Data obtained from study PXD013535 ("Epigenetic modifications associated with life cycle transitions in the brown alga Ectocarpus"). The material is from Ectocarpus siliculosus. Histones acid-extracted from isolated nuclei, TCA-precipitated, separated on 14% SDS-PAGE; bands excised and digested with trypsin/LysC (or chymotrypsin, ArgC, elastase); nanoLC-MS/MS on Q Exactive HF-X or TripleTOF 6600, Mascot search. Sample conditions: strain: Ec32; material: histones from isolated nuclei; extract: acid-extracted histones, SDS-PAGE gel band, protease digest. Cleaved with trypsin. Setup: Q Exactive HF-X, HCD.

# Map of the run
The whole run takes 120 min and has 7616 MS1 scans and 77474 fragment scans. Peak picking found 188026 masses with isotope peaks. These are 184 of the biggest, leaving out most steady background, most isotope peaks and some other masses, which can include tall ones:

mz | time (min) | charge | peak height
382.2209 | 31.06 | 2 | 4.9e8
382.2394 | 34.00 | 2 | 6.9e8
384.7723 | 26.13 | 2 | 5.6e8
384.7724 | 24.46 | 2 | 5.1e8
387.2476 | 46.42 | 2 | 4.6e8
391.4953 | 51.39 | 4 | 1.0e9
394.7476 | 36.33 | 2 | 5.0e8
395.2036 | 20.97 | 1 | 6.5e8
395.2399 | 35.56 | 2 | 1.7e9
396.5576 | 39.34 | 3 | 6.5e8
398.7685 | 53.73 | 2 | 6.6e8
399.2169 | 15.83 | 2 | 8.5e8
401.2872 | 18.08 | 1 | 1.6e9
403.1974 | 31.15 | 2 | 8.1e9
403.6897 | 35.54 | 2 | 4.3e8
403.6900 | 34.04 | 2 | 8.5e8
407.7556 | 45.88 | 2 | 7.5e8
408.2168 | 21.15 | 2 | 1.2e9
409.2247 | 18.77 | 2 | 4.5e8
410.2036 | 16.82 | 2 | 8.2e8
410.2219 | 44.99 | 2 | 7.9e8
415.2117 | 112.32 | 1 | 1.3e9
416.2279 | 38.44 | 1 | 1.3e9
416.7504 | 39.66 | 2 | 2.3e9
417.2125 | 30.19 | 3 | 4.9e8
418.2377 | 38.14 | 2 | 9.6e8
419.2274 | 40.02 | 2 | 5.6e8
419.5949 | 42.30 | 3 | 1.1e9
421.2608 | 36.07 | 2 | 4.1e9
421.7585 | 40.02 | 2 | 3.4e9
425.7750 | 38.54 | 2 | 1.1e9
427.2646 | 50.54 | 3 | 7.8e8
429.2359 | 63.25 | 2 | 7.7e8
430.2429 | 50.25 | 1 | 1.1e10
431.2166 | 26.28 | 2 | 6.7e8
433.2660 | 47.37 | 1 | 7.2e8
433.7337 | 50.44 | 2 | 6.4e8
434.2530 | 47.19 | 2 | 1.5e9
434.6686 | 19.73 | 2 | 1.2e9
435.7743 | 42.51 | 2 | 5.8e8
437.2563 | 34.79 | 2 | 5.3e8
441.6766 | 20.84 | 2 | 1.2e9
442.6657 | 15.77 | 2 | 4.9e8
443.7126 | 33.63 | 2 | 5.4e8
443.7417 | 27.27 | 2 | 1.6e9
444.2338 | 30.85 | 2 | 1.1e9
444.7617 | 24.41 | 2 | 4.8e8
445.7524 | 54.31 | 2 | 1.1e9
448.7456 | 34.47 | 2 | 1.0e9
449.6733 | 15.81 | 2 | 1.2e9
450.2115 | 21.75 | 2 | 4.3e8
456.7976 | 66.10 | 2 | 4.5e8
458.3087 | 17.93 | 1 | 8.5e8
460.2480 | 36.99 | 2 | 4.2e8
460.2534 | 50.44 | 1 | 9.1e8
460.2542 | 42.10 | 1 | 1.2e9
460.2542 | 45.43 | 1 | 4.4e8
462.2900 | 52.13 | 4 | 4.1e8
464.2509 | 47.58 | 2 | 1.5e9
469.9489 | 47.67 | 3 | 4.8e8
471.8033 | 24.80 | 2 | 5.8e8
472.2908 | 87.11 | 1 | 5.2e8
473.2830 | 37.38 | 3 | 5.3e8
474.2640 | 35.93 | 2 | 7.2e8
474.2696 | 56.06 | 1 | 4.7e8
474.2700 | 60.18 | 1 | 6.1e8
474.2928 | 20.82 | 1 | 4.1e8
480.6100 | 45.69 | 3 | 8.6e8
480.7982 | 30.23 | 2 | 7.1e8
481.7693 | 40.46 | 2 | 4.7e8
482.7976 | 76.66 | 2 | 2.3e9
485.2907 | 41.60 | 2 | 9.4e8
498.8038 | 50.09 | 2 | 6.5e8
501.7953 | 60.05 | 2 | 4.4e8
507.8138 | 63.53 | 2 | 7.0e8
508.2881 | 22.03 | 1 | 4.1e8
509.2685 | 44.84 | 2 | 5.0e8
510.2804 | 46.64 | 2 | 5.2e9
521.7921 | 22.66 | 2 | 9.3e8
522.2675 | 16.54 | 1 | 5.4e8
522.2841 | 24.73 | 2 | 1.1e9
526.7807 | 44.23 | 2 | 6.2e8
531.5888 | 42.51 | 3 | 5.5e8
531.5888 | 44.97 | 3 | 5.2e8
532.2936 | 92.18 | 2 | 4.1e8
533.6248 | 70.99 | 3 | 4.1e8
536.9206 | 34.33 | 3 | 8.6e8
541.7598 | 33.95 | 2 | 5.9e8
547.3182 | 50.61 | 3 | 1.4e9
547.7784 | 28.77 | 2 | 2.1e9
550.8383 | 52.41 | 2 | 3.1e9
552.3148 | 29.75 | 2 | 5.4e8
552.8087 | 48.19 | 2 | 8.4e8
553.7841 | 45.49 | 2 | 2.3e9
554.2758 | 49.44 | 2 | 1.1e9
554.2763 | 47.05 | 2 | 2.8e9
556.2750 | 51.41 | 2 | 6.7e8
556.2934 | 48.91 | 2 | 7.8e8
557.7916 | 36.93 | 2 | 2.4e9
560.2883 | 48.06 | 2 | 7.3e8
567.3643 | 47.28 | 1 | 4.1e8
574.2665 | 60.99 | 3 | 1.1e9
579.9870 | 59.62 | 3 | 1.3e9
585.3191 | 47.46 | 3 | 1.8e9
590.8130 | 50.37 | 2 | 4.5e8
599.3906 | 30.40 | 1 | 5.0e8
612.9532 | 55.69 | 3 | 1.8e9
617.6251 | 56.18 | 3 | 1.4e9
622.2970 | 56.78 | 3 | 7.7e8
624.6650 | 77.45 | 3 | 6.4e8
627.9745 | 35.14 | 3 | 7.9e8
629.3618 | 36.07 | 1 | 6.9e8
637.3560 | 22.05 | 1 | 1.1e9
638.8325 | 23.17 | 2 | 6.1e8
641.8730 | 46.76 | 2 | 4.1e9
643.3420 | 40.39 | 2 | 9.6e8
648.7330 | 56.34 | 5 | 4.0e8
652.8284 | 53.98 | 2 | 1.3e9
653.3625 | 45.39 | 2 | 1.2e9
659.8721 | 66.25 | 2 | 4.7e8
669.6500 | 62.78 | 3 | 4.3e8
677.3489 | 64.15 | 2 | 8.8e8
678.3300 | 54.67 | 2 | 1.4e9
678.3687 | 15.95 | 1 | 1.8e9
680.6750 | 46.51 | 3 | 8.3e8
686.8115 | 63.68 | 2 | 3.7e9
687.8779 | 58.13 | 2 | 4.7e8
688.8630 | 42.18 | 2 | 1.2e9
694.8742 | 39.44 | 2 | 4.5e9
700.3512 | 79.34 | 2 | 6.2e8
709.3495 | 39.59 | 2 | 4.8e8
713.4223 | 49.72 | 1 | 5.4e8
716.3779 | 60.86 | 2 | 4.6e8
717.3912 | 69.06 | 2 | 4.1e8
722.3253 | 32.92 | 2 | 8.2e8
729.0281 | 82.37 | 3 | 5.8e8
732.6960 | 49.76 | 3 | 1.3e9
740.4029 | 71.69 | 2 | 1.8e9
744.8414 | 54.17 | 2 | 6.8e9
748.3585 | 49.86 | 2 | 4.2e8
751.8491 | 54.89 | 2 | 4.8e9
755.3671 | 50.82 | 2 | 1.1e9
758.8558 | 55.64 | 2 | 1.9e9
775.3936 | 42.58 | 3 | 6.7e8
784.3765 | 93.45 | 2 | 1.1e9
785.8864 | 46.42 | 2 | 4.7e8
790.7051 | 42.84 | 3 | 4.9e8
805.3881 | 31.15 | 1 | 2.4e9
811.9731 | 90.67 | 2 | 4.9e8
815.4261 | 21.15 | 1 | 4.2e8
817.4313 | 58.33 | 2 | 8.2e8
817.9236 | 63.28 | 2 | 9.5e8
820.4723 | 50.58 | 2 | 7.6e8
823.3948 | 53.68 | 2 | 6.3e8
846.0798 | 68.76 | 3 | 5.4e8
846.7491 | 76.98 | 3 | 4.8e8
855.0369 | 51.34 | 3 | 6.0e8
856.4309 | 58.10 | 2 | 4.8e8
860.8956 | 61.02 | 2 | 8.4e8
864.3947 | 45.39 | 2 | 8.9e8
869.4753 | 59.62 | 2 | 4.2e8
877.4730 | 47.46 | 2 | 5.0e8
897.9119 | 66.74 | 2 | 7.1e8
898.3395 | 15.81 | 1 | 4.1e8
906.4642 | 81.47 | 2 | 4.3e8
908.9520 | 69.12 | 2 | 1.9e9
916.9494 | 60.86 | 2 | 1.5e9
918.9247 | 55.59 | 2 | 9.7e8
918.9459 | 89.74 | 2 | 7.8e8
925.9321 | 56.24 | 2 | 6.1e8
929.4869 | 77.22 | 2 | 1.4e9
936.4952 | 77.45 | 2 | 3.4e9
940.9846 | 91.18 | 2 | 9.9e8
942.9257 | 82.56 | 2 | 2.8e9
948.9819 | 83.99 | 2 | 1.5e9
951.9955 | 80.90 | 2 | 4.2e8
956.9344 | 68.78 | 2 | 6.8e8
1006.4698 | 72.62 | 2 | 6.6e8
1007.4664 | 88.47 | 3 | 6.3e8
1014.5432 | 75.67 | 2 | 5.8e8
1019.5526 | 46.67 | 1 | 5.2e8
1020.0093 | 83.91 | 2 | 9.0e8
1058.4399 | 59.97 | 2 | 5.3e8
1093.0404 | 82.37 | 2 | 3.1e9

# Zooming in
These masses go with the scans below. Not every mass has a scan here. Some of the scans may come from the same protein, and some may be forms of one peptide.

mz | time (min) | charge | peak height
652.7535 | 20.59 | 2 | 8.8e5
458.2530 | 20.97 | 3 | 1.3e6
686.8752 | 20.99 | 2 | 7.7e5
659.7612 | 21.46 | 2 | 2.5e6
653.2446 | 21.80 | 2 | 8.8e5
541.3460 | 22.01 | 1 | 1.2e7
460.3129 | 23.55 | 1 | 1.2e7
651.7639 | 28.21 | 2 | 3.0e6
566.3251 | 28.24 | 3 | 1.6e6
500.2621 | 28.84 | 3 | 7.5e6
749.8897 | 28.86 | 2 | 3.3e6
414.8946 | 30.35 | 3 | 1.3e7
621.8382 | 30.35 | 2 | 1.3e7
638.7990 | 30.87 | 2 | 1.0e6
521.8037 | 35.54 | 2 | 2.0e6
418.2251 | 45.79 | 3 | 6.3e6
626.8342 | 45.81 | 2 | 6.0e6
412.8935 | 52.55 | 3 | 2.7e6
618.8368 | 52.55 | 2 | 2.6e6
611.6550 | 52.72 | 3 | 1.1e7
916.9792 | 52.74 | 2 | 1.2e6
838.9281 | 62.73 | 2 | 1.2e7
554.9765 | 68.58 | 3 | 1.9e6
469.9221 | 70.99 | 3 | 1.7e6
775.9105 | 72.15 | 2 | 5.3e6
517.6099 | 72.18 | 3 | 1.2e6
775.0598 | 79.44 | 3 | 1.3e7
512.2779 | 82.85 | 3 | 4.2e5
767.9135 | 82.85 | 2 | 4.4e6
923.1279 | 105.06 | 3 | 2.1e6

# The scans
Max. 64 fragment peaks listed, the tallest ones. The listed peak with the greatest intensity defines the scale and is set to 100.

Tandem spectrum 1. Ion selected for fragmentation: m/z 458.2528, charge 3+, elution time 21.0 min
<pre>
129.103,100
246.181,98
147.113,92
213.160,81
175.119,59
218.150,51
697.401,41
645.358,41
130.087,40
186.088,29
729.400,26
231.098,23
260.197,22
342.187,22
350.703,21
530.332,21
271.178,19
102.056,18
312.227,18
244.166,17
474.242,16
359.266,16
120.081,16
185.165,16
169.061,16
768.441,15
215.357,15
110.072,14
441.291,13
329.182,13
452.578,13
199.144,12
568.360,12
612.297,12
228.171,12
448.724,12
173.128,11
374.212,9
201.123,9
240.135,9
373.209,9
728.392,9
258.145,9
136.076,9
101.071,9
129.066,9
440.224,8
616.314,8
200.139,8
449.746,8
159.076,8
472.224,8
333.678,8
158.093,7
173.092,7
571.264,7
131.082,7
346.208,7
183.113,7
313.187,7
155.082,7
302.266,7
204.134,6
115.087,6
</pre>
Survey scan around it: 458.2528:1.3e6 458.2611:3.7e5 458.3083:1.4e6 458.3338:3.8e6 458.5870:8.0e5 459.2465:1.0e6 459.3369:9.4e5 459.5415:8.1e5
Call: KEKENVDALQAK [0.99]
Peak labels: 129.103 -> y1-H2O | 147.113 -> y1 | 218.150 -> y2 | 645.358 -> y6 | 130.087 -> y1-NH3 | 530.332 -> y5 | 102.056 -> imm E | 329.182 -> y3-NH3 | 452.578 -> precursor-NH3(3+) | 612.297 -> b5-NH3 | 448.724 -> b8-H2O(2+) | 201.123 -> y2-NH3 | 240.135 -> b2-H2O | 728.392 -> b6 | 258.145 -> b2 | 101.071 -> imm Q | 200.139 -> y2-H2O | 346.208 -> y3 | 313.187 -> int(ALQ)

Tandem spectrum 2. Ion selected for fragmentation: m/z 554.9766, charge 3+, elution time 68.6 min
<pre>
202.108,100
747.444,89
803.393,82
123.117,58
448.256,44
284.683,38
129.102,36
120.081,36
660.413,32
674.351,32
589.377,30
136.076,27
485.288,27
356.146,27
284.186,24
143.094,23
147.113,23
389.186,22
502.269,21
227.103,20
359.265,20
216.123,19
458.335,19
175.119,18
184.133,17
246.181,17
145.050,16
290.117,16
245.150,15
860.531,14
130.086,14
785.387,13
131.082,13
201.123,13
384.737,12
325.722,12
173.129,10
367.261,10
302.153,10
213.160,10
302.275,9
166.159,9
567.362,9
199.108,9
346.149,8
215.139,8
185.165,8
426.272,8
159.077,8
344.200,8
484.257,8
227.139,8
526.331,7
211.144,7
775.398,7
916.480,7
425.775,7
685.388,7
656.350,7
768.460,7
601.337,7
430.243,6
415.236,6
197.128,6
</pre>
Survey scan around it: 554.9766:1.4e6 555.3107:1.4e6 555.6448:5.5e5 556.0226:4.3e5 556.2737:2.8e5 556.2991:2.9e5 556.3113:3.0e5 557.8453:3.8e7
Call: KTFAPEEISAMVLVK [0.99]
Peak labels: 747.444 -> y7 | 803.393 -> b7 | 448.256 -> b4 | 129.102 -> y1-H2O | 120.081 -> imm F | 660.413 -> y6 | 674.351 -> b6 | 589.377 -> y5 | 356.146 -> int(PEE) | 147.113 -> y1 | 389.186 -> int(SAMV) | 359.265 -> y3 | 458.335 -> y4 | 246.181 -> y2 | 290.117 -> int(SAM) | 860.531 -> y8 | 130.086 -> y1-NH3 | 785.387 -> b7-H2O | 302.153 -> int(AMV) | 344.200 -> int(MVL) | 775.398 -> a7 | 916.480 -> b8 | 430.243 -> b4-H2O | 415.236 -> int(AMVL)

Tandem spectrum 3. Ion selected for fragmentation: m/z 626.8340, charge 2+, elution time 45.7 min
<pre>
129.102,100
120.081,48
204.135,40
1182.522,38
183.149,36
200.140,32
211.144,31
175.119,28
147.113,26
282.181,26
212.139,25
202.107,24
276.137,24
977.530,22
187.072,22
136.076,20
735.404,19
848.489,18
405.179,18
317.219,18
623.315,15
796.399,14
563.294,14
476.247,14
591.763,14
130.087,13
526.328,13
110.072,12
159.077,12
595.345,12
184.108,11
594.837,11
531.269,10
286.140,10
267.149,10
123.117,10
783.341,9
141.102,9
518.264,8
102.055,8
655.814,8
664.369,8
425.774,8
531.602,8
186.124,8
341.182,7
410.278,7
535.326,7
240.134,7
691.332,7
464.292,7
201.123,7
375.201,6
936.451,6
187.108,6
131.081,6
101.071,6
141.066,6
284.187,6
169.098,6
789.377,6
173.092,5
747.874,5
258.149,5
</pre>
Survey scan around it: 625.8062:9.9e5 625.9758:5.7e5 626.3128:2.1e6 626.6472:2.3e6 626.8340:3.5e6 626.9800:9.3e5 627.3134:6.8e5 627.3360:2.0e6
Call: M[Oxidation]KEIAEAFLGK [0.99]
Peak labels: 129.102 -> y1-H2O | 120.081 -> imm F | 204.135 -> y2 | 147.113 -> y1 | 212.139 -> b2-CH4SO | 276.137 -> b2 | 977.530 -> y9 | 735.404 -> y7 | 848.489 -> y8 | 405.179 -> b3 | 317.219 -> y3 | 130.087 -> y1-NH3 | 595.345 -> precursor-CH4SO(2+)+i | 594.837 -> precursor-CH4SO(2+) | 518.264 -> b4 | 102.055 -> imm E | 664.369 -> y6 | 186.124 -> y2-H2O | 341.182 -> b3-CH4SO | 535.326 -> y5 | 464.292 -> y4 | 936.451 -> b8 | 187.108 -> y2-NH3 | 789.377 -> b7
Probable second peptide in the scan: ADVPLAKPSNTC[Carbamidomethyl]FTAER (3+), giving 175.119 -> y1 | 187.072 -> b2 | 286.140 -> b3 | 375.201 -> y3 | 476.247 -> y4 | 623.315 -> y5 | 783.341 -> y6 | 1182.522 -> y10

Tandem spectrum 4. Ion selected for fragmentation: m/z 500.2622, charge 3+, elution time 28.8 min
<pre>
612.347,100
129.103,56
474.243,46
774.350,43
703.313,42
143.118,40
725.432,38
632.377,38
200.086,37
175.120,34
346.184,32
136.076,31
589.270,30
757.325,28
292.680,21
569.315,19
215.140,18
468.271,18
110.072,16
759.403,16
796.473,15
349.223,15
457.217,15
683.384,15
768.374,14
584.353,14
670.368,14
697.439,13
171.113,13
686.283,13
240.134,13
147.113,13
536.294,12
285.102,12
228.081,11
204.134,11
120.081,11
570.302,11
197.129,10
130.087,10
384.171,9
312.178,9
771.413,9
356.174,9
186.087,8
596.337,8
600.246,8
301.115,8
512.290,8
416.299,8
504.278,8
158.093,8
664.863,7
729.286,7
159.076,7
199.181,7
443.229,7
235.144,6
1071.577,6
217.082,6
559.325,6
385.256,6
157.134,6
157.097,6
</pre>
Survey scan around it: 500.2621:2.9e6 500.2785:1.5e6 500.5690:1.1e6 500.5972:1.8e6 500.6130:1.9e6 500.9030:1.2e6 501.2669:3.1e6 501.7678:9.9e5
Call: GGRVEIIANDQGNR [0.99]
Peak labels: 612.347 -> b6 | 474.243 -> y4 | 774.350 -> y7 | 703.313 -> y6 | 725.432 -> b7 | 175.120 -> y1 | 346.184 -> y3 | 589.270 -> y5 | 757.325 -> y7-NH3 | 796.473 -> b8 | 457.217 -> y4-NH3 | 584.353 -> a6 | 697.439 -> a7 | 686.283 -> y6-NH3 | 301.115 -> int(AND) | 158.093 -> y1-NH3

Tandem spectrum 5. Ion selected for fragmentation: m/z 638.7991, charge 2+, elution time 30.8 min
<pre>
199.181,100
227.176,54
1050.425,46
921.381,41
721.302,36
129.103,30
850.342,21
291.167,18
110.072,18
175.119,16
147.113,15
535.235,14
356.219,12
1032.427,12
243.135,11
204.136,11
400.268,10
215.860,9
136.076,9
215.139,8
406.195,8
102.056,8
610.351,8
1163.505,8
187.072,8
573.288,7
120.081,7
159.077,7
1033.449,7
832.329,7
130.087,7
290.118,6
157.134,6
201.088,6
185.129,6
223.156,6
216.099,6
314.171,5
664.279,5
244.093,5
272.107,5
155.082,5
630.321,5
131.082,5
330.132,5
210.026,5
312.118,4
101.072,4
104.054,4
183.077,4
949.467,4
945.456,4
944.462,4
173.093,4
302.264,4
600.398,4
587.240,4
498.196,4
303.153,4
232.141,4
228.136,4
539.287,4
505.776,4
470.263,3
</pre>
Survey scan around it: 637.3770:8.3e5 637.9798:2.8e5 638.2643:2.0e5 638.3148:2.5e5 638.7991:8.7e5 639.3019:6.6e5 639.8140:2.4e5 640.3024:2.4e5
Call: LLEAEGEEDSGK [0.99]
Peak labels: 199.181 -> a2 | 227.176 -> b2 | 1050.425 -> y10 | 921.381 -> y9 | 721.302 -> y7 | 129.103 -> y1-H2O | 850.342 -> y8 | 291.167 -> y3 | 147.113 -> y1 | 535.235 -> y5 | 356.219 -> b3 | 243.135 -> int(LE) | 204.136 -> y2 | 215.139 -> int(LE-CO) | 406.195 -> y4 | 102.056 -> imm E | 1163.505 -> y11 | 187.072 -> int(EG) | 159.077 -> int(EG-CO) | 832.329 -> y8-H2O | 130.087 -> y1-NH3 | 201.088 -> int(EA) | 314.171 -> int(LEA) | 664.279 -> y6 | 330.132 -> int(EAE) | 312.118 -> int(EAE-H2O) | 183.077 -> int(EA-H2O) | 173.093 -> int(EA-CO)

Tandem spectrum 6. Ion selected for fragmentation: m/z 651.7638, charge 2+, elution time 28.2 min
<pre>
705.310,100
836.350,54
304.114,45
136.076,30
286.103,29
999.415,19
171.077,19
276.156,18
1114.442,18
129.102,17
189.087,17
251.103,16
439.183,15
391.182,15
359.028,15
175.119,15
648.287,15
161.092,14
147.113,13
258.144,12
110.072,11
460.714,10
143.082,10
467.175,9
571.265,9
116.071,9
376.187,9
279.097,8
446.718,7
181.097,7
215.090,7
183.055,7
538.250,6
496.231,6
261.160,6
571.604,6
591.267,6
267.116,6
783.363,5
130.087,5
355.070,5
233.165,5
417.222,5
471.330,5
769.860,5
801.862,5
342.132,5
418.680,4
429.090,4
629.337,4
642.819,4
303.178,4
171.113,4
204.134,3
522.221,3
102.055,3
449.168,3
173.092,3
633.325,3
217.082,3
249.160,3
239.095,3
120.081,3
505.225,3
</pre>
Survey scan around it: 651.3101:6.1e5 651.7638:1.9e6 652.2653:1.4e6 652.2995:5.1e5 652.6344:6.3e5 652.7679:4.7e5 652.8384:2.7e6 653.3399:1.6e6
Call: STDYMGGC[Propionamide]NGAR [0.90]
Peak labels: 705.310 -> y7 | 836.350 -> y8 | 304.114 -> b3 | 136.076 -> imm Y | 286.103 -> b3-H2O | 999.415 -> y9 | 171.077 -> b2-H2O | 1114.442 -> y10 | 189.087 -> b2 | 251.103 -> int(DY-CO) | 439.183 -> a4 | 175.119 -> y1 | 648.287 -> y6 | 161.092 -> a2 | 467.175 -> b4 | 279.097 -> int(DY) | 591.267 -> y5 | 417.222 -> y4 | 418.680 -> y8(2+) | 303.178 -> y3 | 449.168 -> b4-H2O | 217.082 -> int(TD)

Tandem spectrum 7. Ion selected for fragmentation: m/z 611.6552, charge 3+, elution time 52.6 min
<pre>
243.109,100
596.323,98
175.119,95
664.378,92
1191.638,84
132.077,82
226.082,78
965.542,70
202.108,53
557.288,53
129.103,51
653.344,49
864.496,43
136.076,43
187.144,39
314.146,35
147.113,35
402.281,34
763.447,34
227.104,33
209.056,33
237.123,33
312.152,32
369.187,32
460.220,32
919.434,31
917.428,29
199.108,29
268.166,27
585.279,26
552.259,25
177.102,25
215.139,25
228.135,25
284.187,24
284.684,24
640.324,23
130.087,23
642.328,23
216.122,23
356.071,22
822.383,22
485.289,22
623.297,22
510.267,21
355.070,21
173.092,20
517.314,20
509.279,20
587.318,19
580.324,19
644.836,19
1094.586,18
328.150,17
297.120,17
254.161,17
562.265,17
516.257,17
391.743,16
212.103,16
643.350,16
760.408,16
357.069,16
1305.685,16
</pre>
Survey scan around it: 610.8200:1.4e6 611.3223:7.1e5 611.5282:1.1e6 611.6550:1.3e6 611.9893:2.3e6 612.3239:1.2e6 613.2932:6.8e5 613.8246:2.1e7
Call: NQATINPETTVFDVKR [0.99]
Peak labels: 243.109 -> b2 | 596.323 -> y10(2+) | 175.119 -> y1 | 664.378 -> y5 | 1191.638 -> y10 | 226.082 -> b2-NH3 | 965.542 -> y8 | 653.344 -> y11(2+) | 864.496 -> y7 | 187.144 -> int(TI-CO) | 314.146 -> b3 | 402.281 -> y3 | 763.447 -> y6 | 227.104 -> int(PE) | 199.108 -> int(PE-CO) | 215.139 -> int(TI) | 228.135 -> int(IN) | 510.267 -> b5-H2O | 173.092 -> int(AT) | 517.314 -> y4 | 587.318 -> y10-H2O(2+) | 644.836 -> y11-NH3(2+) | 1094.586 -> y9 | 328.150 -> int(PET) | 297.120 -> b3-NH3 | 212.103 -> int(NP) | 760.408 -> y13(2+) | 1305.685 -> y11

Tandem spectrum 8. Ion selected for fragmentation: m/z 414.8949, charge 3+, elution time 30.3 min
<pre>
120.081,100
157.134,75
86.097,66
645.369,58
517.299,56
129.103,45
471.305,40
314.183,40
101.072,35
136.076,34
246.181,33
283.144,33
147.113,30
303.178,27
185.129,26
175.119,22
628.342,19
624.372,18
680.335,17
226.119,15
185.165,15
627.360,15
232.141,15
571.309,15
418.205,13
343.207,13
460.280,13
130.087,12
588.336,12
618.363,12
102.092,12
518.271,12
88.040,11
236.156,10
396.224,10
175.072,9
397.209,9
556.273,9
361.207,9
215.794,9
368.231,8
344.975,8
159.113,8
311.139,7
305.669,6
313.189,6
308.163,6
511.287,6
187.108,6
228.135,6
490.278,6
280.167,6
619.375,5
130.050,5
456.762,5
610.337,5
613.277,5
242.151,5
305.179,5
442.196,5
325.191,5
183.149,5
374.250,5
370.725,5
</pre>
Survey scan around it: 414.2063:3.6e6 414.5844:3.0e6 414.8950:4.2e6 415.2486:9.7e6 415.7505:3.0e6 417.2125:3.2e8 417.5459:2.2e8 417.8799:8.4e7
Call: DSKPQVQVDVK [0.90]
Peak labels: 129.103 -> y1-H2O | 101.072 -> imm Q | 246.181 -> y2 | 147.113 -> y1 | 571.309 -> y5-NH3 | 460.280 -> y4 | 130.087 -> y1-NH3 | 588.336 -> y5 | 88.040 -> a1 | 175.072 -> a2 | 556.273 -> b5 | 361.207 -> y3 | 456.762 -> y8(2+)
Probable second peptide in the scan: KVADPLFPARK (3+), giving 374.250 -> y3 | 471.305 -> y4 | 511.287 -> b5 | 624.372 -> b6

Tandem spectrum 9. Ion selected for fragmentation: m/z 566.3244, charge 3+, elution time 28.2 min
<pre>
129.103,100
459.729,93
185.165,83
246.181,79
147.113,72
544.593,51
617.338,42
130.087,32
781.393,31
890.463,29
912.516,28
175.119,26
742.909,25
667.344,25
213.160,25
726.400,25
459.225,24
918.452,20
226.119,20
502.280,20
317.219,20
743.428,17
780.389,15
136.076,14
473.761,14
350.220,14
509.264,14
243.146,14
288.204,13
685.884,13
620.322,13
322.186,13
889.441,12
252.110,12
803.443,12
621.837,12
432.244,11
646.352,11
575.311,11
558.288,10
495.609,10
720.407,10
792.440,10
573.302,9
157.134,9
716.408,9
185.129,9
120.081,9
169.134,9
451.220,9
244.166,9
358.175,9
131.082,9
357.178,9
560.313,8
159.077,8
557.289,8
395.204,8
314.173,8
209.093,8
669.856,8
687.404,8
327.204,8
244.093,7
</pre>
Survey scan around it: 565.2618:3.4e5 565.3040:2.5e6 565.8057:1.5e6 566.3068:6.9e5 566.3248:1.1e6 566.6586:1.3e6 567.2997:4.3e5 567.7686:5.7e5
Call: IVNKDSKPQVQVDVK [0.99]
Peak labels: 129.103 -> y1-H2O | 185.165 -> a2 | 246.181 -> y2 | 147.113 -> y1 | 130.087 -> y1-NH3 | 912.516 -> y8 | 742.909 -> y13(2+) | 667.344 -> int(PQVQVD) | 213.160 -> b2 | 726.400 -> b13(2+) | 685.884 -> y12(2+) | 621.837 -> y11(2+) | 495.609 -> y13(3+) | 792.440 -> y14(2+) | 358.175 -> int(NKD) | 314.173 -> int(VDV) | 687.404 -> y6 | 327.204 -> b3

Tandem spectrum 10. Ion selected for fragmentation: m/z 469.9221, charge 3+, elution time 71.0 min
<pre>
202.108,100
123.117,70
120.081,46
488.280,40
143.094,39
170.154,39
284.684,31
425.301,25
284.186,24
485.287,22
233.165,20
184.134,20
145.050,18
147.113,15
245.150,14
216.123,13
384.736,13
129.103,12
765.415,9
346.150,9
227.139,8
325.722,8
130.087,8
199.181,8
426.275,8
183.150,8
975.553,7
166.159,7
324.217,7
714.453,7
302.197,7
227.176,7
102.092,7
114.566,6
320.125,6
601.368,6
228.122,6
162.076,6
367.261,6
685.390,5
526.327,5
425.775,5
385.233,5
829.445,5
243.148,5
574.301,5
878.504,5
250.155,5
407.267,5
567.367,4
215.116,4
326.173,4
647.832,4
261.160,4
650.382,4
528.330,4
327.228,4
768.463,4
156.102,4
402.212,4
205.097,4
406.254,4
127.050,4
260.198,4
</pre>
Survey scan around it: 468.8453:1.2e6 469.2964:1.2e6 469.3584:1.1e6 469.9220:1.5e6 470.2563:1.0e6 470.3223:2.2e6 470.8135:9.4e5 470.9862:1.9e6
Call: LFGDPLDKDFLK [0.99]
Peak labels: 120.081 -> imm F | 488.280 -> y8(2+) | 233.165 -> a2 | 147.113 -> y1 | 129.103 -> y1-H2O | 765.415 -> y6 | 130.087 -> y1-NH3 | 975.553 -> y8 | 320.125 -> int(FGD) | 243.148 -> b2-H2O | 574.301 -> y10(2+) | 878.504 -> y7 | 407.267 -> y3 | 326.173 -> int(DPL) | 647.832 -> y11(2+) | 261.160 -> b2 | 650.382 -> y5 | 260.198 -> y2

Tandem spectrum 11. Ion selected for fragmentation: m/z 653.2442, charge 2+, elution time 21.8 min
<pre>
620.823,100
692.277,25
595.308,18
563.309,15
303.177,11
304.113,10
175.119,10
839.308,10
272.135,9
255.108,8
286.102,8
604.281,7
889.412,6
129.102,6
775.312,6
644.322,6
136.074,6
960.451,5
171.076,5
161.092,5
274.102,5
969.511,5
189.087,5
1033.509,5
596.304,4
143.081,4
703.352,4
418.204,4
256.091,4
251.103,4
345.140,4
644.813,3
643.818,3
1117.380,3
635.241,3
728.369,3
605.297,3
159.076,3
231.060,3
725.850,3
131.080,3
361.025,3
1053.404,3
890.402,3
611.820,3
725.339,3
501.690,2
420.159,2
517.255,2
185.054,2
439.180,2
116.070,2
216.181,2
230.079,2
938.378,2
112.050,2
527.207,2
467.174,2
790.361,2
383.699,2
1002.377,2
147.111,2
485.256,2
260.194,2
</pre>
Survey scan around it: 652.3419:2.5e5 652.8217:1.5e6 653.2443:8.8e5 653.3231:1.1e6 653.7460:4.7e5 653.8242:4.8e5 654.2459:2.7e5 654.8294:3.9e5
Against scan 6, this peptide measures about 2.96 Da heavier. The peaks in common include that scan's b2, b3, b4, y1 and y3. Shifted by that mass, divided by the ion's charge: that scan's y8 to 839.308, y8(2+) to 420.159, y9 to 1002.377.
Call: STDYM[Oxidation]GGC[Carbamidomethyl]N[Deamidated]GAR [0.99]
Peak labels: 692.277 -> y7 | 303.177 -> y3 | 304.113 -> b3 | 175.119 -> y1 | 839.308 -> y8 | 286.102 -> b3-H2O | 775.312 -> y8-CH4SO | 136.074 -> imm Y | 171.076 -> b2-H2O | 161.092 -> a2 | 189.087 -> b2 | 418.204 -> y4 | 1053.404 -> y10-CH4SO | 501.690 -> y9(2+) | 420.159 -> y8(2+) | 439.180 -> a4 | 938.378 -> y9-CH4SO | 467.174 -> b4 | 1002.377 -> y9

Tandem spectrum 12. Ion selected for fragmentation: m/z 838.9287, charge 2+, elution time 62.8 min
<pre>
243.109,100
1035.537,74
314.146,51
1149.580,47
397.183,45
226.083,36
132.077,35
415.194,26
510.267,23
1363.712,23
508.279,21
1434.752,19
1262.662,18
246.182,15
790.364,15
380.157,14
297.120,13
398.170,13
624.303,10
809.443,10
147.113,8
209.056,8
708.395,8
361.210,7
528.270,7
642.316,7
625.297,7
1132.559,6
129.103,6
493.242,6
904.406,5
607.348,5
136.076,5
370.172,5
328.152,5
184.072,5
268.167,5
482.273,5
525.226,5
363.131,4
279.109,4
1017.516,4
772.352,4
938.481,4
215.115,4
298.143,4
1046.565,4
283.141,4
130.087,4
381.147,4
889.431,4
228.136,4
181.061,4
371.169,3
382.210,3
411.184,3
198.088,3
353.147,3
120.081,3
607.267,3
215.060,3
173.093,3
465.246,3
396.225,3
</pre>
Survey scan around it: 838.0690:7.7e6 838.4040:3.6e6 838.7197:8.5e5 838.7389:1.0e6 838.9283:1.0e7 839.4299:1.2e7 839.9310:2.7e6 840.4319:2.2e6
Relative to scan 7, this peptide measures about 156.10 Da lighter. Shared peaks include that scan's b2 and b3. Shifted by that mass: scan 7's y3 to 246.182 (y2 here), y4 to 361.210 (y3 here), y5 to 508.279 (y4 here), y6 to 607.348 (y5 here), y7 to 708.395 (y6 here).
Call: NQATINPETTVFDVK [0.99]
Peak labels: 243.109 -> b2 | 1035.537 -> y9 | 314.146 -> b3 | 1149.580 -> y10 | 397.183 -> b4-H2O | 226.083 -> b2-NH3 | 415.194 -> b4 | 510.267 -> b5-H2O | 1363.712 -> y12 | 508.279 -> y4 | 1434.752 -> y13 | 1262.662 -> y11 | 246.182 -> y2 | 297.120 -> b3-NH3 | 398.170 -> b4-NH3 | 809.443 -> y7 | 147.113 -> y1 | 708.395 -> y6 | 361.210 -> y3 | 528.270 -> int(PETTV) | 642.316 -> b6 | 625.297 -> b6-NH3 | 1132.559 -> y10-NH3 | 129.103 -> y1-H2O | 607.348 -> y5 | 328.152 -> int(PET) | 938.481 -> y8 | 215.115 -> a2 | 130.087 -> y1-NH3 | 228.136 -> int(IN) | 120.081 -> imm F | 173.093 -> int(AT)

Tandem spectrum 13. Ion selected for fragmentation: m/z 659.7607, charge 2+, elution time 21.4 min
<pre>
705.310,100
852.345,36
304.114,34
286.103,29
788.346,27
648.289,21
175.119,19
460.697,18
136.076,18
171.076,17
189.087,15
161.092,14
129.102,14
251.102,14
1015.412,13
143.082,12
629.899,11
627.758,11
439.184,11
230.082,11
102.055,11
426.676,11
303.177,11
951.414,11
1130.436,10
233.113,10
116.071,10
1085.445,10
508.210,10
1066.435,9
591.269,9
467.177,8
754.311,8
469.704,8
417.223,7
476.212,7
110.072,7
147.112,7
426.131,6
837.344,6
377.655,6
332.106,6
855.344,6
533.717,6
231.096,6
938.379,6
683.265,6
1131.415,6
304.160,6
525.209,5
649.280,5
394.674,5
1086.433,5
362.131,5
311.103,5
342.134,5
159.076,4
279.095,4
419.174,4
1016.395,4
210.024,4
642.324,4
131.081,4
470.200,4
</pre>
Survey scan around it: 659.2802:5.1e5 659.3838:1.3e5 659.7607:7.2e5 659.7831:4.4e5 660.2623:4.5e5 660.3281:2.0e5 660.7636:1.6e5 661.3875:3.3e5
Compared with scan 6, the neutral mass is about 15.99 Da heavier. Recurring here: that scan's b3, b4, y1, y3, y4, y5, y6 and y7. Moved by the same mass, divided by the ion's charge: that scan's y8 to 852.345, y8(2+) to 426.676, y9 to 1015.412, y10 to 1130.436.
Call: STDYM[Oxidation]GGC[Propionamide]NGAR [0.90]
Peak labels: 705.310 -> y7 | 852.345 -> y8 | 304.114 -> b3 | 286.103 -> b3-H2O | 788.346 -> y8-CH4SO | 648.289 -> y6 | 175.119 -> y1 | 136.076 -> imm Y | 171.076 -> b2-H2O | 189.087 -> b2 | 161.092 -> a2 | 251.102 -> int(DY-CO) | 1015.412 -> y9 | 627.758 -> precursor-CH4SO(2+) | 439.184 -> a4 | 426.676 -> y8(2+) | 303.177 -> y3 | 951.414 -> y9-CH4SO | 1130.436 -> y10 | 508.210 -> y9(2+) | 1066.435 -> y10-CH4SO | 591.269 -> y5 | 467.177 -> b4 | 417.223 -> y4 | 476.212 -> y9-CH4SO(2+) | 426.131 -> int(DYM[Oxidation]) | 279.095 -> int(DY)

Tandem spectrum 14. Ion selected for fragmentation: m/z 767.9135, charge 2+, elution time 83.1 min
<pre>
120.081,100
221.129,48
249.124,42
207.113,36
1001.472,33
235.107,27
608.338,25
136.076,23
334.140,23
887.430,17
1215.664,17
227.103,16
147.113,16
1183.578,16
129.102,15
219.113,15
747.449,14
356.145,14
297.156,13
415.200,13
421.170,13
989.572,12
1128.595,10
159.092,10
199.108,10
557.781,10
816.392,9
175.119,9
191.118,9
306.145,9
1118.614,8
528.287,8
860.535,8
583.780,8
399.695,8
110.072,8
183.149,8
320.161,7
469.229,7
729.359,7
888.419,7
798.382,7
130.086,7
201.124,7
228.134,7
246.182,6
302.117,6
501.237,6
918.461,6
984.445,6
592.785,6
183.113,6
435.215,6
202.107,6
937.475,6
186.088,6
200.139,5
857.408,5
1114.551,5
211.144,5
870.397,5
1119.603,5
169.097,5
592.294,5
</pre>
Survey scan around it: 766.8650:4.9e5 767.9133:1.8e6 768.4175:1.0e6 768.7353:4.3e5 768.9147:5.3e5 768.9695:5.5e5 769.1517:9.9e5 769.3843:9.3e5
Compared with scan 2, this peptide measures about 128.10 Da lighter. Shared peaks include scan 2's y1, y2, y7 and y8. Shifted by that mass: that scan's b4 to 320.161 (b3 here).
Call: TFAPEEISAMVLVK [0.99]
Peak labels: 120.081 -> imm F | 221.129 -> a2 | 249.124 -> b2 | 608.338 -> y11(2+) | 1215.664 -> y11 | 147.113 -> y1 | 129.102 -> y1-H2O | 747.449 -> y7 | 356.145 -> int(PEE) | 989.572 -> y9 | 1118.614 -> y10 | 860.535 -> y8 | 320.161 -> b3 | 469.229 -> int(PEEI) | 130.086 -> y1-NH3 | 246.182 -> y2 | 857.408 -> b8-H2O

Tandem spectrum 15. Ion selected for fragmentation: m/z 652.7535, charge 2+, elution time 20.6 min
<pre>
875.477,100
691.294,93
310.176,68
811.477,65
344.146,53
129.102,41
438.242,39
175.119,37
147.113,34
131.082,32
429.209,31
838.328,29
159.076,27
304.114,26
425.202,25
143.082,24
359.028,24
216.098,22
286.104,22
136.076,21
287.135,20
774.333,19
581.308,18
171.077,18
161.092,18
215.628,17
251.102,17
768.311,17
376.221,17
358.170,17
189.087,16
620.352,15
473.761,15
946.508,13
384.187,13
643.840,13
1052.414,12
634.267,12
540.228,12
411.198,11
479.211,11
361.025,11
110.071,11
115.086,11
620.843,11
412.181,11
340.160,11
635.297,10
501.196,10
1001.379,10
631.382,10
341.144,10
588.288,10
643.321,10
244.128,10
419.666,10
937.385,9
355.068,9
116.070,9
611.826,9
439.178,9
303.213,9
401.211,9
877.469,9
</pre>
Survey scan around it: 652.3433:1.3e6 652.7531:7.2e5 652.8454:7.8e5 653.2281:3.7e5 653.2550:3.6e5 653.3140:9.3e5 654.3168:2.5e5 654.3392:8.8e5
Relative to scan 11, this peptide measures about 0.98 Da lighter. Shared peaks include that scan's b2, b3 and y1. Moved by the same mass, divided by the ion's charge: that scan's y7 to 691.294, y8 to 838.328, y8(2+) to 419.666, y9 to 1001.379, y9(2+) to 501.196.
Call: STDYM[Oxidation]GGC[Carbamidomethyl]NGAR [0.99]
Peak labels: 691.294 -> y7 | 175.119 -> y1 | 838.328 -> y8 | 304.114 -> b3 | 286.104 -> b3-H2O | 136.076 -> imm Y | 774.333 -> y8-CH4SO | 171.077 -> b2-H2O | 161.092 -> a2 | 189.087 -> b2 | 1052.414 -> y10-CH4SO | 634.267 -> y6 | 501.196 -> y9(2+) | 1001.379 -> y9 | 419.666 -> y8(2+)
Probable second peptide in the scan: AATNAPM[Oxidation]SAAVKR (2+), giving 143.082 -> b2 | 244.128 -> b3 | 303.213 -> y2 | 358.170 -> b4 | 429.209 -> b5 | 875.477 -> y8 | 946.508 -> y9

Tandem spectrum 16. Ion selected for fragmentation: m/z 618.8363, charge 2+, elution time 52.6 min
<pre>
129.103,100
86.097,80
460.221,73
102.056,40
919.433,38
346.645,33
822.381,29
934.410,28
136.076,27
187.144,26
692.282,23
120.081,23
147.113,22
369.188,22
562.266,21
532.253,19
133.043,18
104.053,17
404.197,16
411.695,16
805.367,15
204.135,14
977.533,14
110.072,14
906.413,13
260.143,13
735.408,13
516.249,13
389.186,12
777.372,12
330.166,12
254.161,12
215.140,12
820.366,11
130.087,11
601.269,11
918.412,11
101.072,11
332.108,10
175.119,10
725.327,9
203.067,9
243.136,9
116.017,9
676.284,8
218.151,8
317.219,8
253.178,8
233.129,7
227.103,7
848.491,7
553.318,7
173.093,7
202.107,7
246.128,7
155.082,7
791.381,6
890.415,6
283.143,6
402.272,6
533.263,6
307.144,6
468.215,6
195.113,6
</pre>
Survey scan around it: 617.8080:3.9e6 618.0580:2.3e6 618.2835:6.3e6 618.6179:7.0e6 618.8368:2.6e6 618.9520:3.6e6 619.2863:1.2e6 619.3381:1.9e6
Compared with scan 3, the neutral mass is about 16.00 Da lighter. Shared peaks include that scan's y1, y2, y3, y7, y8 and y9. Moved by the same mass: scan 3's b2 to 260.143, b3 to 389.186.
Call: MKEIAEAFLGK [0.99]
Peak labels: 129.103 -> y1-H2O | 86.097 -> imm L/I | 102.056 -> imm E | 120.081 -> imm F | 147.113 -> y1 | 104.053 -> imm M | 204.135 -> y2 | 977.533 -> y9 | 260.143 -> b2 | 735.408 -> y7 | 389.186 -> b3 | 130.087 -> y1-NH3 | 317.219 -> y3 | 848.491 -> y8 | 553.318 -> y10(2+)

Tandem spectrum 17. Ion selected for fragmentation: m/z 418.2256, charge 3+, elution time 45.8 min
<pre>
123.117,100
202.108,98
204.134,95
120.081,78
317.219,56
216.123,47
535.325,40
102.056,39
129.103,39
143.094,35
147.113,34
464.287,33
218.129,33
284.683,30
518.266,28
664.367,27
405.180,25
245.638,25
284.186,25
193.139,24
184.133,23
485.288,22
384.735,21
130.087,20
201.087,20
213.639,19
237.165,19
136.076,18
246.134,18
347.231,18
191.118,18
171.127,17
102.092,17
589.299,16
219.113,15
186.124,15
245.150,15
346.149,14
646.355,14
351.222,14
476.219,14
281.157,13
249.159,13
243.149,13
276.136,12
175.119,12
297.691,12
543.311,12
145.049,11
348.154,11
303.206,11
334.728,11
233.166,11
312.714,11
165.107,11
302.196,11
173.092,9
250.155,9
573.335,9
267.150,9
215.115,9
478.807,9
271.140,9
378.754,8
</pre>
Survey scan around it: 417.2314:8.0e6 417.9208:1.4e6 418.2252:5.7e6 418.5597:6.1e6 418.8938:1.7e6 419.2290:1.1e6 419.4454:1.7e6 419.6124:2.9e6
Same neutral mass as scan 3, in a different charge state and at about the same time. Recurring here: that scan's b3, b4, y1, y2, y3, y4, y5 and y6.
Call: M[Oxidation]KEIAEAFLGK [0.99]
Peak labels: 204.134 -> y2 | 120.081 -> imm F | 317.219 -> y3 | 535.325 -> y5 | 102.056 -> imm E | 129.103 -> y1-H2O | 147.113 -> y1 | 464.287 -> y4 | 518.266 -> b4 | 664.367 -> y6 | 405.180 -> b3 | 130.087 -> y1-NH3 | 589.299 -> b5 | 186.124 -> y2-H2O | 646.355 -> y6-H2O | 276.136 -> b2 | 348.154 -> int(EAF)

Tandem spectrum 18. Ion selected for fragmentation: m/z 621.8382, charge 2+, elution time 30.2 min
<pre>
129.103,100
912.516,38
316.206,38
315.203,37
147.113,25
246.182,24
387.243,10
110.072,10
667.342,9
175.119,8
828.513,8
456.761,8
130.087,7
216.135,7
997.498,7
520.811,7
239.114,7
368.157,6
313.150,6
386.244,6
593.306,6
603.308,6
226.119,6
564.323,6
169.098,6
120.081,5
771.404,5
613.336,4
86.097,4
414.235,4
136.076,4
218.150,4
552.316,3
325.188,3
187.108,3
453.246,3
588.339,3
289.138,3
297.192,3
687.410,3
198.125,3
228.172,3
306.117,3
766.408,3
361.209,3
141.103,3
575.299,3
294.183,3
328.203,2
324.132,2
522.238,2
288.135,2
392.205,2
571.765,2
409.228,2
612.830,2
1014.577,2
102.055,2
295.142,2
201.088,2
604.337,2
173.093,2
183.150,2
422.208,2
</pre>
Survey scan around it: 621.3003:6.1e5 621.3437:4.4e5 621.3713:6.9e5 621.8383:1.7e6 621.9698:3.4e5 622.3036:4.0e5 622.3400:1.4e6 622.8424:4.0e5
The same neutral mass as scan 8, in a different charge state and at about the same time. Recurring here: scan 8's y1, y2, y3, y5 and y8(2+).
Call: DSKPQVQVDVK [0.99]
Peak labels: 129.103 -> y1-H2O | 912.516 -> y8 | 147.113 -> y1 | 246.182 -> y2 | 667.342 -> int(PQVQVD) | 456.761 -> y8(2+) | 130.087 -> y1-NH3 | 997.498 -> b9 | 520.811 -> y9(2+) | 313.150 -> b3-H2O | 564.323 -> y10(2+) | 552.316 -> int(PQVQV) | 325.188 -> int(PQV) | 453.246 -> int(PQVQ) | 588.339 -> y5 | 687.410 -> y6 | 228.172 -> y2-H2O | 361.209 -> y3 | 392.205 -> b7(2+) | 612.830 -> precursor-H2O(2+)

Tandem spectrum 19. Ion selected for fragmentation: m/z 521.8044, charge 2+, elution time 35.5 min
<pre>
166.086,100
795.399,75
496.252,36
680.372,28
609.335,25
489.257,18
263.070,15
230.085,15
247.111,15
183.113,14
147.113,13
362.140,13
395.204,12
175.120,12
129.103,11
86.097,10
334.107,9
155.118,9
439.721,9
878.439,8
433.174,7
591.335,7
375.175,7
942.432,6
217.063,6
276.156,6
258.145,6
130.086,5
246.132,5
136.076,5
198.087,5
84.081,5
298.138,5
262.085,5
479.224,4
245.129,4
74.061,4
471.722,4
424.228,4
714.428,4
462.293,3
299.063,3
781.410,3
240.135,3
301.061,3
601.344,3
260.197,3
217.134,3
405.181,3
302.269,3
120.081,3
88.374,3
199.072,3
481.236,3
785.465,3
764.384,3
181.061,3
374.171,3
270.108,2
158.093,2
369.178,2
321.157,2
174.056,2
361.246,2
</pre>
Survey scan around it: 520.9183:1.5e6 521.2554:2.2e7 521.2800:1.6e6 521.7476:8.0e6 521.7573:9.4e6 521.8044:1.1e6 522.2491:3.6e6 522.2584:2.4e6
Call: GTVALQAQVR [0.45] / another sequence or form [0.55]
Peak labels: 175.120 -> y1 | 86.097 -> imm L/I | 258.145 -> b3 | 74.061 -> imm T | 714.428 -> y6 | 240.135 -> b3-H2O | 601.344 -> y5 | 785.465 -> y7 | 158.093 -> y1-NH3
Probable second peptide in the scan: VM[Oxidation]DAITGYR (2+), giving 247.111 -> b2 | 362.140 -> b3 | 395.204 -> y3 | 433.174 -> b4 | 496.252 -> y4 | 609.335 -> y5 | 680.372 -> y6 | 795.399 -> y7 | 942.432 -> y8

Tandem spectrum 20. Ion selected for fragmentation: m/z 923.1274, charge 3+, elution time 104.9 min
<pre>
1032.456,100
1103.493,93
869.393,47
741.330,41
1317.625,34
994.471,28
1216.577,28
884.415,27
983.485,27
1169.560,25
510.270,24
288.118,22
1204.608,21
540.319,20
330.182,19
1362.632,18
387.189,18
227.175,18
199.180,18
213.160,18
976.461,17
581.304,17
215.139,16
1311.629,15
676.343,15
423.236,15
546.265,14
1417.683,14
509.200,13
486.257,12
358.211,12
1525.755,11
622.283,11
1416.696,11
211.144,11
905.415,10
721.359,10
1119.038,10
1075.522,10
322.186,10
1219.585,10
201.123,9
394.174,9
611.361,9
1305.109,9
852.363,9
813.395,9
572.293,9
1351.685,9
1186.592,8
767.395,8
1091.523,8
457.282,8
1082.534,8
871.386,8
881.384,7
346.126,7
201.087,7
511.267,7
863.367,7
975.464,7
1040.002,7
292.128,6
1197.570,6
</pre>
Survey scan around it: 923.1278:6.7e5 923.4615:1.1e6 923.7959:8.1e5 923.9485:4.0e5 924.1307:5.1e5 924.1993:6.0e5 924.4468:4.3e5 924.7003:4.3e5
Call: ILSEESTYAPLFVTLAYQC[Carbamidomethyl]ASTFR [0.99]
Peak labels: 1032.456 -> y8 | 1103.493 -> y9 | 869.393 -> y7 | 741.330 -> y6 | 1317.625 -> y11 | 994.471 -> b9 | 1216.577 -> y10 | 510.270 -> y4 | 1204.608 -> b11 | 227.175 -> b2 | 199.180 -> a2 | 976.461 -> b9-H2O | 581.304 -> y5 | 215.139 -> int(TL) | 423.236 -> y3 | 358.211 -> int(PLF) | 1416.696 -> y12 | 211.144 -> int(PL) | 322.186 -> y2 | 201.123 -> int(LS) | 852.363 -> y7-NH3 | 572.293 -> b5 | 1351.685 -> b12 | 1186.592 -> b11-H2O | 1091.523 -> b10 | 457.282 -> int(PLFV) | 346.126 -> int(SEE) | 292.128 -> int(YQ)

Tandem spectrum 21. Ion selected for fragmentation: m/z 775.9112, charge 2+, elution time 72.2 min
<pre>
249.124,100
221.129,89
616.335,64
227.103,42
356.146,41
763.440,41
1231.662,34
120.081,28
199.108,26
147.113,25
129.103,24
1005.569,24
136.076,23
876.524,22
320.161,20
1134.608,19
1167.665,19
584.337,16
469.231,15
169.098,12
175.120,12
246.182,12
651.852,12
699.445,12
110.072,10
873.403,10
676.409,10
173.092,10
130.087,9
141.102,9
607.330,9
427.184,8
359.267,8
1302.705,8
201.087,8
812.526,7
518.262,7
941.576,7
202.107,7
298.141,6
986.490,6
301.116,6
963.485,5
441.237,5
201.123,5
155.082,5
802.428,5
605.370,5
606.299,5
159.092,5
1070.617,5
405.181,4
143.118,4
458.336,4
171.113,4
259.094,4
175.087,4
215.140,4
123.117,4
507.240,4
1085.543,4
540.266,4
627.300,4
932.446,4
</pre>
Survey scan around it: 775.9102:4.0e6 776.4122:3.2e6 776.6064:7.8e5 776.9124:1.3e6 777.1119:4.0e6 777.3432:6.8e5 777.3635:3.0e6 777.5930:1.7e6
Against scan 14, this peptide measures about 16.00 Da heavier. The peaks in common include that scan's b2, b3, y1 and y2. Shifted by that mass: scan 14's y7 to 763.440, y8 to 876.524, y9 to 1005.569, y10 to 1134.608, y11 to 1231.662.
Call: TFAPEEISAM[Oxidation]VLVK [0.99]
Peak labels: 249.124 -> b2 | 221.129 -> a2 | 616.335 -> y11(2+) | 227.103 -> int(PE) | 356.146 -> int(PEE) | 763.440 -> y7 | 1231.662 -> y11 | 120.081 -> imm F | 199.108 -> int(PE-CO) | 147.113 -> y1 | 129.103 -> y1-H2O | 1005.569 -> y9 | 876.524 -> y8 | 320.161 -> b3 | 1134.608 -> y10 | 1167.665 -> y11-CH4SO | 584.337 -> y11-CH4SO(2+) | 469.231 -> int(PEEI) | 169.098 -> int(AP) | 246.182 -> y2 | 651.852 -> y12(2+) | 699.445 -> y7-CH4SO | 676.409 -> y6 | 130.087 -> y1-NH3 | 141.102 -> int(AP-CO) | 607.330 -> y11-H2O(2+) | 427.184 -> int(APEE) | 359.267 -> y3 | 1302.705 -> y12 | 812.526 -> y8-CH4SO | 298.141 -> int(APE) | 201.123 -> int(IS) | 605.370 -> y5 | 1070.617 -> y10-CH4SO | 405.181 -> int(SAM[Oxidation]V) | 458.336 -> y4 | 259.094 -> int(EE) | 627.300 -> int(PEEISA)

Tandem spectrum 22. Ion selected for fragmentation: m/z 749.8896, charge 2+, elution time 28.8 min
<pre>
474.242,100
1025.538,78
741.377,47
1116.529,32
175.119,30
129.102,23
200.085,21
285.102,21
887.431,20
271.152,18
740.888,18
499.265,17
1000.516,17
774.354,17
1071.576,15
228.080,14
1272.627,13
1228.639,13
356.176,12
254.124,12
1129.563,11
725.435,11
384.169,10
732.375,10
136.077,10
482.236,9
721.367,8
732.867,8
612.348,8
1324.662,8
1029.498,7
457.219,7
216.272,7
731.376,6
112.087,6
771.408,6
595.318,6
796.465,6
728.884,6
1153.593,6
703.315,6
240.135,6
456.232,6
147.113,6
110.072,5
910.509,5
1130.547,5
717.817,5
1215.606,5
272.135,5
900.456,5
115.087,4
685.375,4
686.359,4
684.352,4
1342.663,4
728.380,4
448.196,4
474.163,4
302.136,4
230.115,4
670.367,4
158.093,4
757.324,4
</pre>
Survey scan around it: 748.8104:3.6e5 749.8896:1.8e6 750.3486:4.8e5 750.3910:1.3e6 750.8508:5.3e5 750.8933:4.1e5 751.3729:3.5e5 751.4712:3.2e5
Same neutral mass as scan 4, at another charge and at about the same time. The peaks in common include that scan's b6, b7, b8, y1, y4, y6 and y7.
Call: GGRVEIIANDQGNR [0.99]
Peak labels: 474.242 -> y4 | 1025.538 -> b10 | 741.377 -> precursor-NH3(2+) | 175.119 -> y1 | 887.431 -> y8 | 271.152 -> b3 | 740.888 -> precursor-H2O(2+) | 499.265 -> b5 | 1000.516 -> y9 | 774.354 -> y7 | 1228.639 -> y11 | 254.124 -> b3-NH3 | 1129.563 -> y10 | 725.435 -> b7 | 482.236 -> b5-NH3 | 612.348 -> b6 | 1324.662 -> b13 | 457.219 -> y4-NH3 | 112.087 -> imm R-NH3 | 595.318 -> b6-NH3 | 796.465 -> b8 | 1153.593 -> b11 | 703.315 -> y6 | 456.232 -> y4-H2O | 910.509 -> b9 | 272.135 -> y2-NH3 | 684.352 -> y12-NH3(2+) | 158.093 -> y1-NH3 | 757.324 -> y7-NH3

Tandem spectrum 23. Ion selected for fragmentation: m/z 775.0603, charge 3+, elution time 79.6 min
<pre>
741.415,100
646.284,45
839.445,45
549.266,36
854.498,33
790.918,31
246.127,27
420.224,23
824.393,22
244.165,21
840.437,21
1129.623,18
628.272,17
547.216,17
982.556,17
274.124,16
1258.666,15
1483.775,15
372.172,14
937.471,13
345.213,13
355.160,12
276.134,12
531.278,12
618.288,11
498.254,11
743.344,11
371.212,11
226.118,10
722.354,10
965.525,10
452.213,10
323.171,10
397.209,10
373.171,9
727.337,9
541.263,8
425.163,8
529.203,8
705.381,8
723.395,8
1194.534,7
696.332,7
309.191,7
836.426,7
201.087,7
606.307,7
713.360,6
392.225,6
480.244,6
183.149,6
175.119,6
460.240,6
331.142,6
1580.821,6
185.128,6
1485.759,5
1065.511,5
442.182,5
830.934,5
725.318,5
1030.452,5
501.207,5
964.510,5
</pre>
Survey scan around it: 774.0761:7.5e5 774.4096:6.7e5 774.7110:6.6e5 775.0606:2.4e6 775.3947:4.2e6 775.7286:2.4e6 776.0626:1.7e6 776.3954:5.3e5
Call: C[Propionamide]VGTDVPPPQEFQLPLADTPK [0.75] / another sequence or form [0.25]
Peak labels: 741.415 -> y7 | 646.284 -> b6 | 839.445 -> y15(2+) | 549.266 -> int(PPPQE) | 854.498 -> y8 | 790.918 -> y14(2+) | 246.127 -> a2 | 420.224 -> int(PPPQ) | 244.165 -> y2 | 1129.623 -> y10 | 628.272 -> b6-H2O | 547.216 -> b5 | 982.556 -> y9 | 274.124 -> b2 | 1258.666 -> y11 | 1483.775 -> y13 | 345.213 -> y3 | 355.160 -> int(PQE) | 276.134 -> int(FQ) | 531.278 -> y5 | 618.288 -> a6 | 498.254 -> int(PLADT) | 743.344 -> b7 | 371.212 -> y7(2+) | 226.118 -> int(PQ) | 965.525 -> y9-NH3 | 452.213 -> int(PPQE) | 323.171 -> int(PPQ) | 397.209 -> int(PLAD) | 373.171 -> int(VGTD) | 727.337 -> int(PPQEFQ) | 529.203 -> b5-H2O | 723.395 -> y7-H2O | 1194.534 -> b11 | 696.332 -> int(PPPQEF) | 460.240 -> y4 | 331.142 -> b3 | 1580.821 -> y14 | 185.128 -> int(LA) | 1065.511 -> b10 | 830.934 -> y15-NH3(2+) | 725.318 -> b7-H2O

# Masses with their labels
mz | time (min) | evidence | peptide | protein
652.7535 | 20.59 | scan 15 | STDYM[Oxidation]GGC[Carbamidomethyl]NGAR | CAT
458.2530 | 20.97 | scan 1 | KEKENVDALQAK | Myosin-like protein (D7G635)
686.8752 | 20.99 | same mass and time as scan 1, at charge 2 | KEKENVDALQAK | Myosin-like protein (D7G635)
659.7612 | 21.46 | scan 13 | STDYM[Oxidation]GGC[Propionamide]NGAR | CAT
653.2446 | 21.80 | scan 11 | STDYM[Oxidation]GGC[Carbamidomethyl]N[Deamidated]GAR | CAT
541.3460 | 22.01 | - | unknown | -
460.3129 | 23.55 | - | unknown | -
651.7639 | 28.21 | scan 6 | STDYMGGC[Propionamide]NGAR | CAT
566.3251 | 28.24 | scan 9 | IVNKDSKPQVQVDVK | HSP
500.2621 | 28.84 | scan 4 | GGRVEIIANDQGNR | HSP
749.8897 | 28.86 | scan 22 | GGRVEIIANDQGNR | HSP
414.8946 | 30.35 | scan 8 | DSKPQVQVDVK | HSP
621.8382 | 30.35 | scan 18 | DSKPQVQVDVK | HSP
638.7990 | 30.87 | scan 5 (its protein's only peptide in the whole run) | LLEAEGEEDSGK | ethanolamine-phosphate cytidylyltransferase (D7FJ12) (rests on one peptide)
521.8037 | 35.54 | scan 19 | GTVALQAQVR (only a guess) | Myosin-like protein (D7G635), if the peptide is right
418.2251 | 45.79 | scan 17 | M[Oxidation]KEIAEAFLGK | HSP
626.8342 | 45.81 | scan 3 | M[Oxidation]KEIAEAFLGK | HSP
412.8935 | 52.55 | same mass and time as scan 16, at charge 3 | MKEIAEAFLGK | HSP
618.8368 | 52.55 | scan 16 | MKEIAEAFLGK | HSP
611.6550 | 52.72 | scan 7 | NQATINPETTVFDVKR | HSP
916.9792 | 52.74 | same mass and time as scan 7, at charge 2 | NQATINPETTVFDVKR | HSP
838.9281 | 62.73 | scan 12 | NQATINPETTVFDVK | HSP
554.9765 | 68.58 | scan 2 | KTFAPEEISAMVLVK | HSP
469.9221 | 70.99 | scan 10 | LFGDPLDKDFLK | Myosin-like protein (D7G635)
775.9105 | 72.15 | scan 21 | TFAPEEISAM[Oxidation]VLVK | HSP
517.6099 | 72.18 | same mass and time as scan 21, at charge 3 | TFAPEEISAM[Oxidation]VLVK | HSP
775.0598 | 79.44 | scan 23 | C[Propionamide]VGTDVPPPQEFQLPLADTPK (uncertain) | CAT, if the peptide is right
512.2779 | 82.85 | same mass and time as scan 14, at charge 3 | TFAPEEISAMVLVK | HSP
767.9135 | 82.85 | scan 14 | TFAPEEISAMVLVK | HSP
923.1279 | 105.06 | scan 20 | ILSEESTYAPLFVTLAYQC[Carbamidomethyl]ASTFR | CAT

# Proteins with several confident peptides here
- Scans 1 and 10: 2 peptides of Myosin-like protein (Esi_0071_0061, D7G635). These scans cover residues 783-794 and 1053-1064 of its 1143 residues. Scan 19 may belong here too.
- Scans 2, 3, 4, 7, 8, 9, 12, 14, 16, 17, 18, 21 and 22: 8 peptides of Molecular chaperones GRP78/BiP/KAR2, HSP70 superfamily (HSP, D7FQC8). These scans cover residues 49-62, 84-99, 121-135 and 139-164 of its 657 residues.
- Scans 6, 11, 13, 15 and 20: 2 peptides of Catalase is an enzyme, present in all aerobic cells, that decomposes hydrogen peroxide to molecular (CAT, D8LN39). These scans cover residues 508-543 of its 630 residues. Scan 23 may belong here too.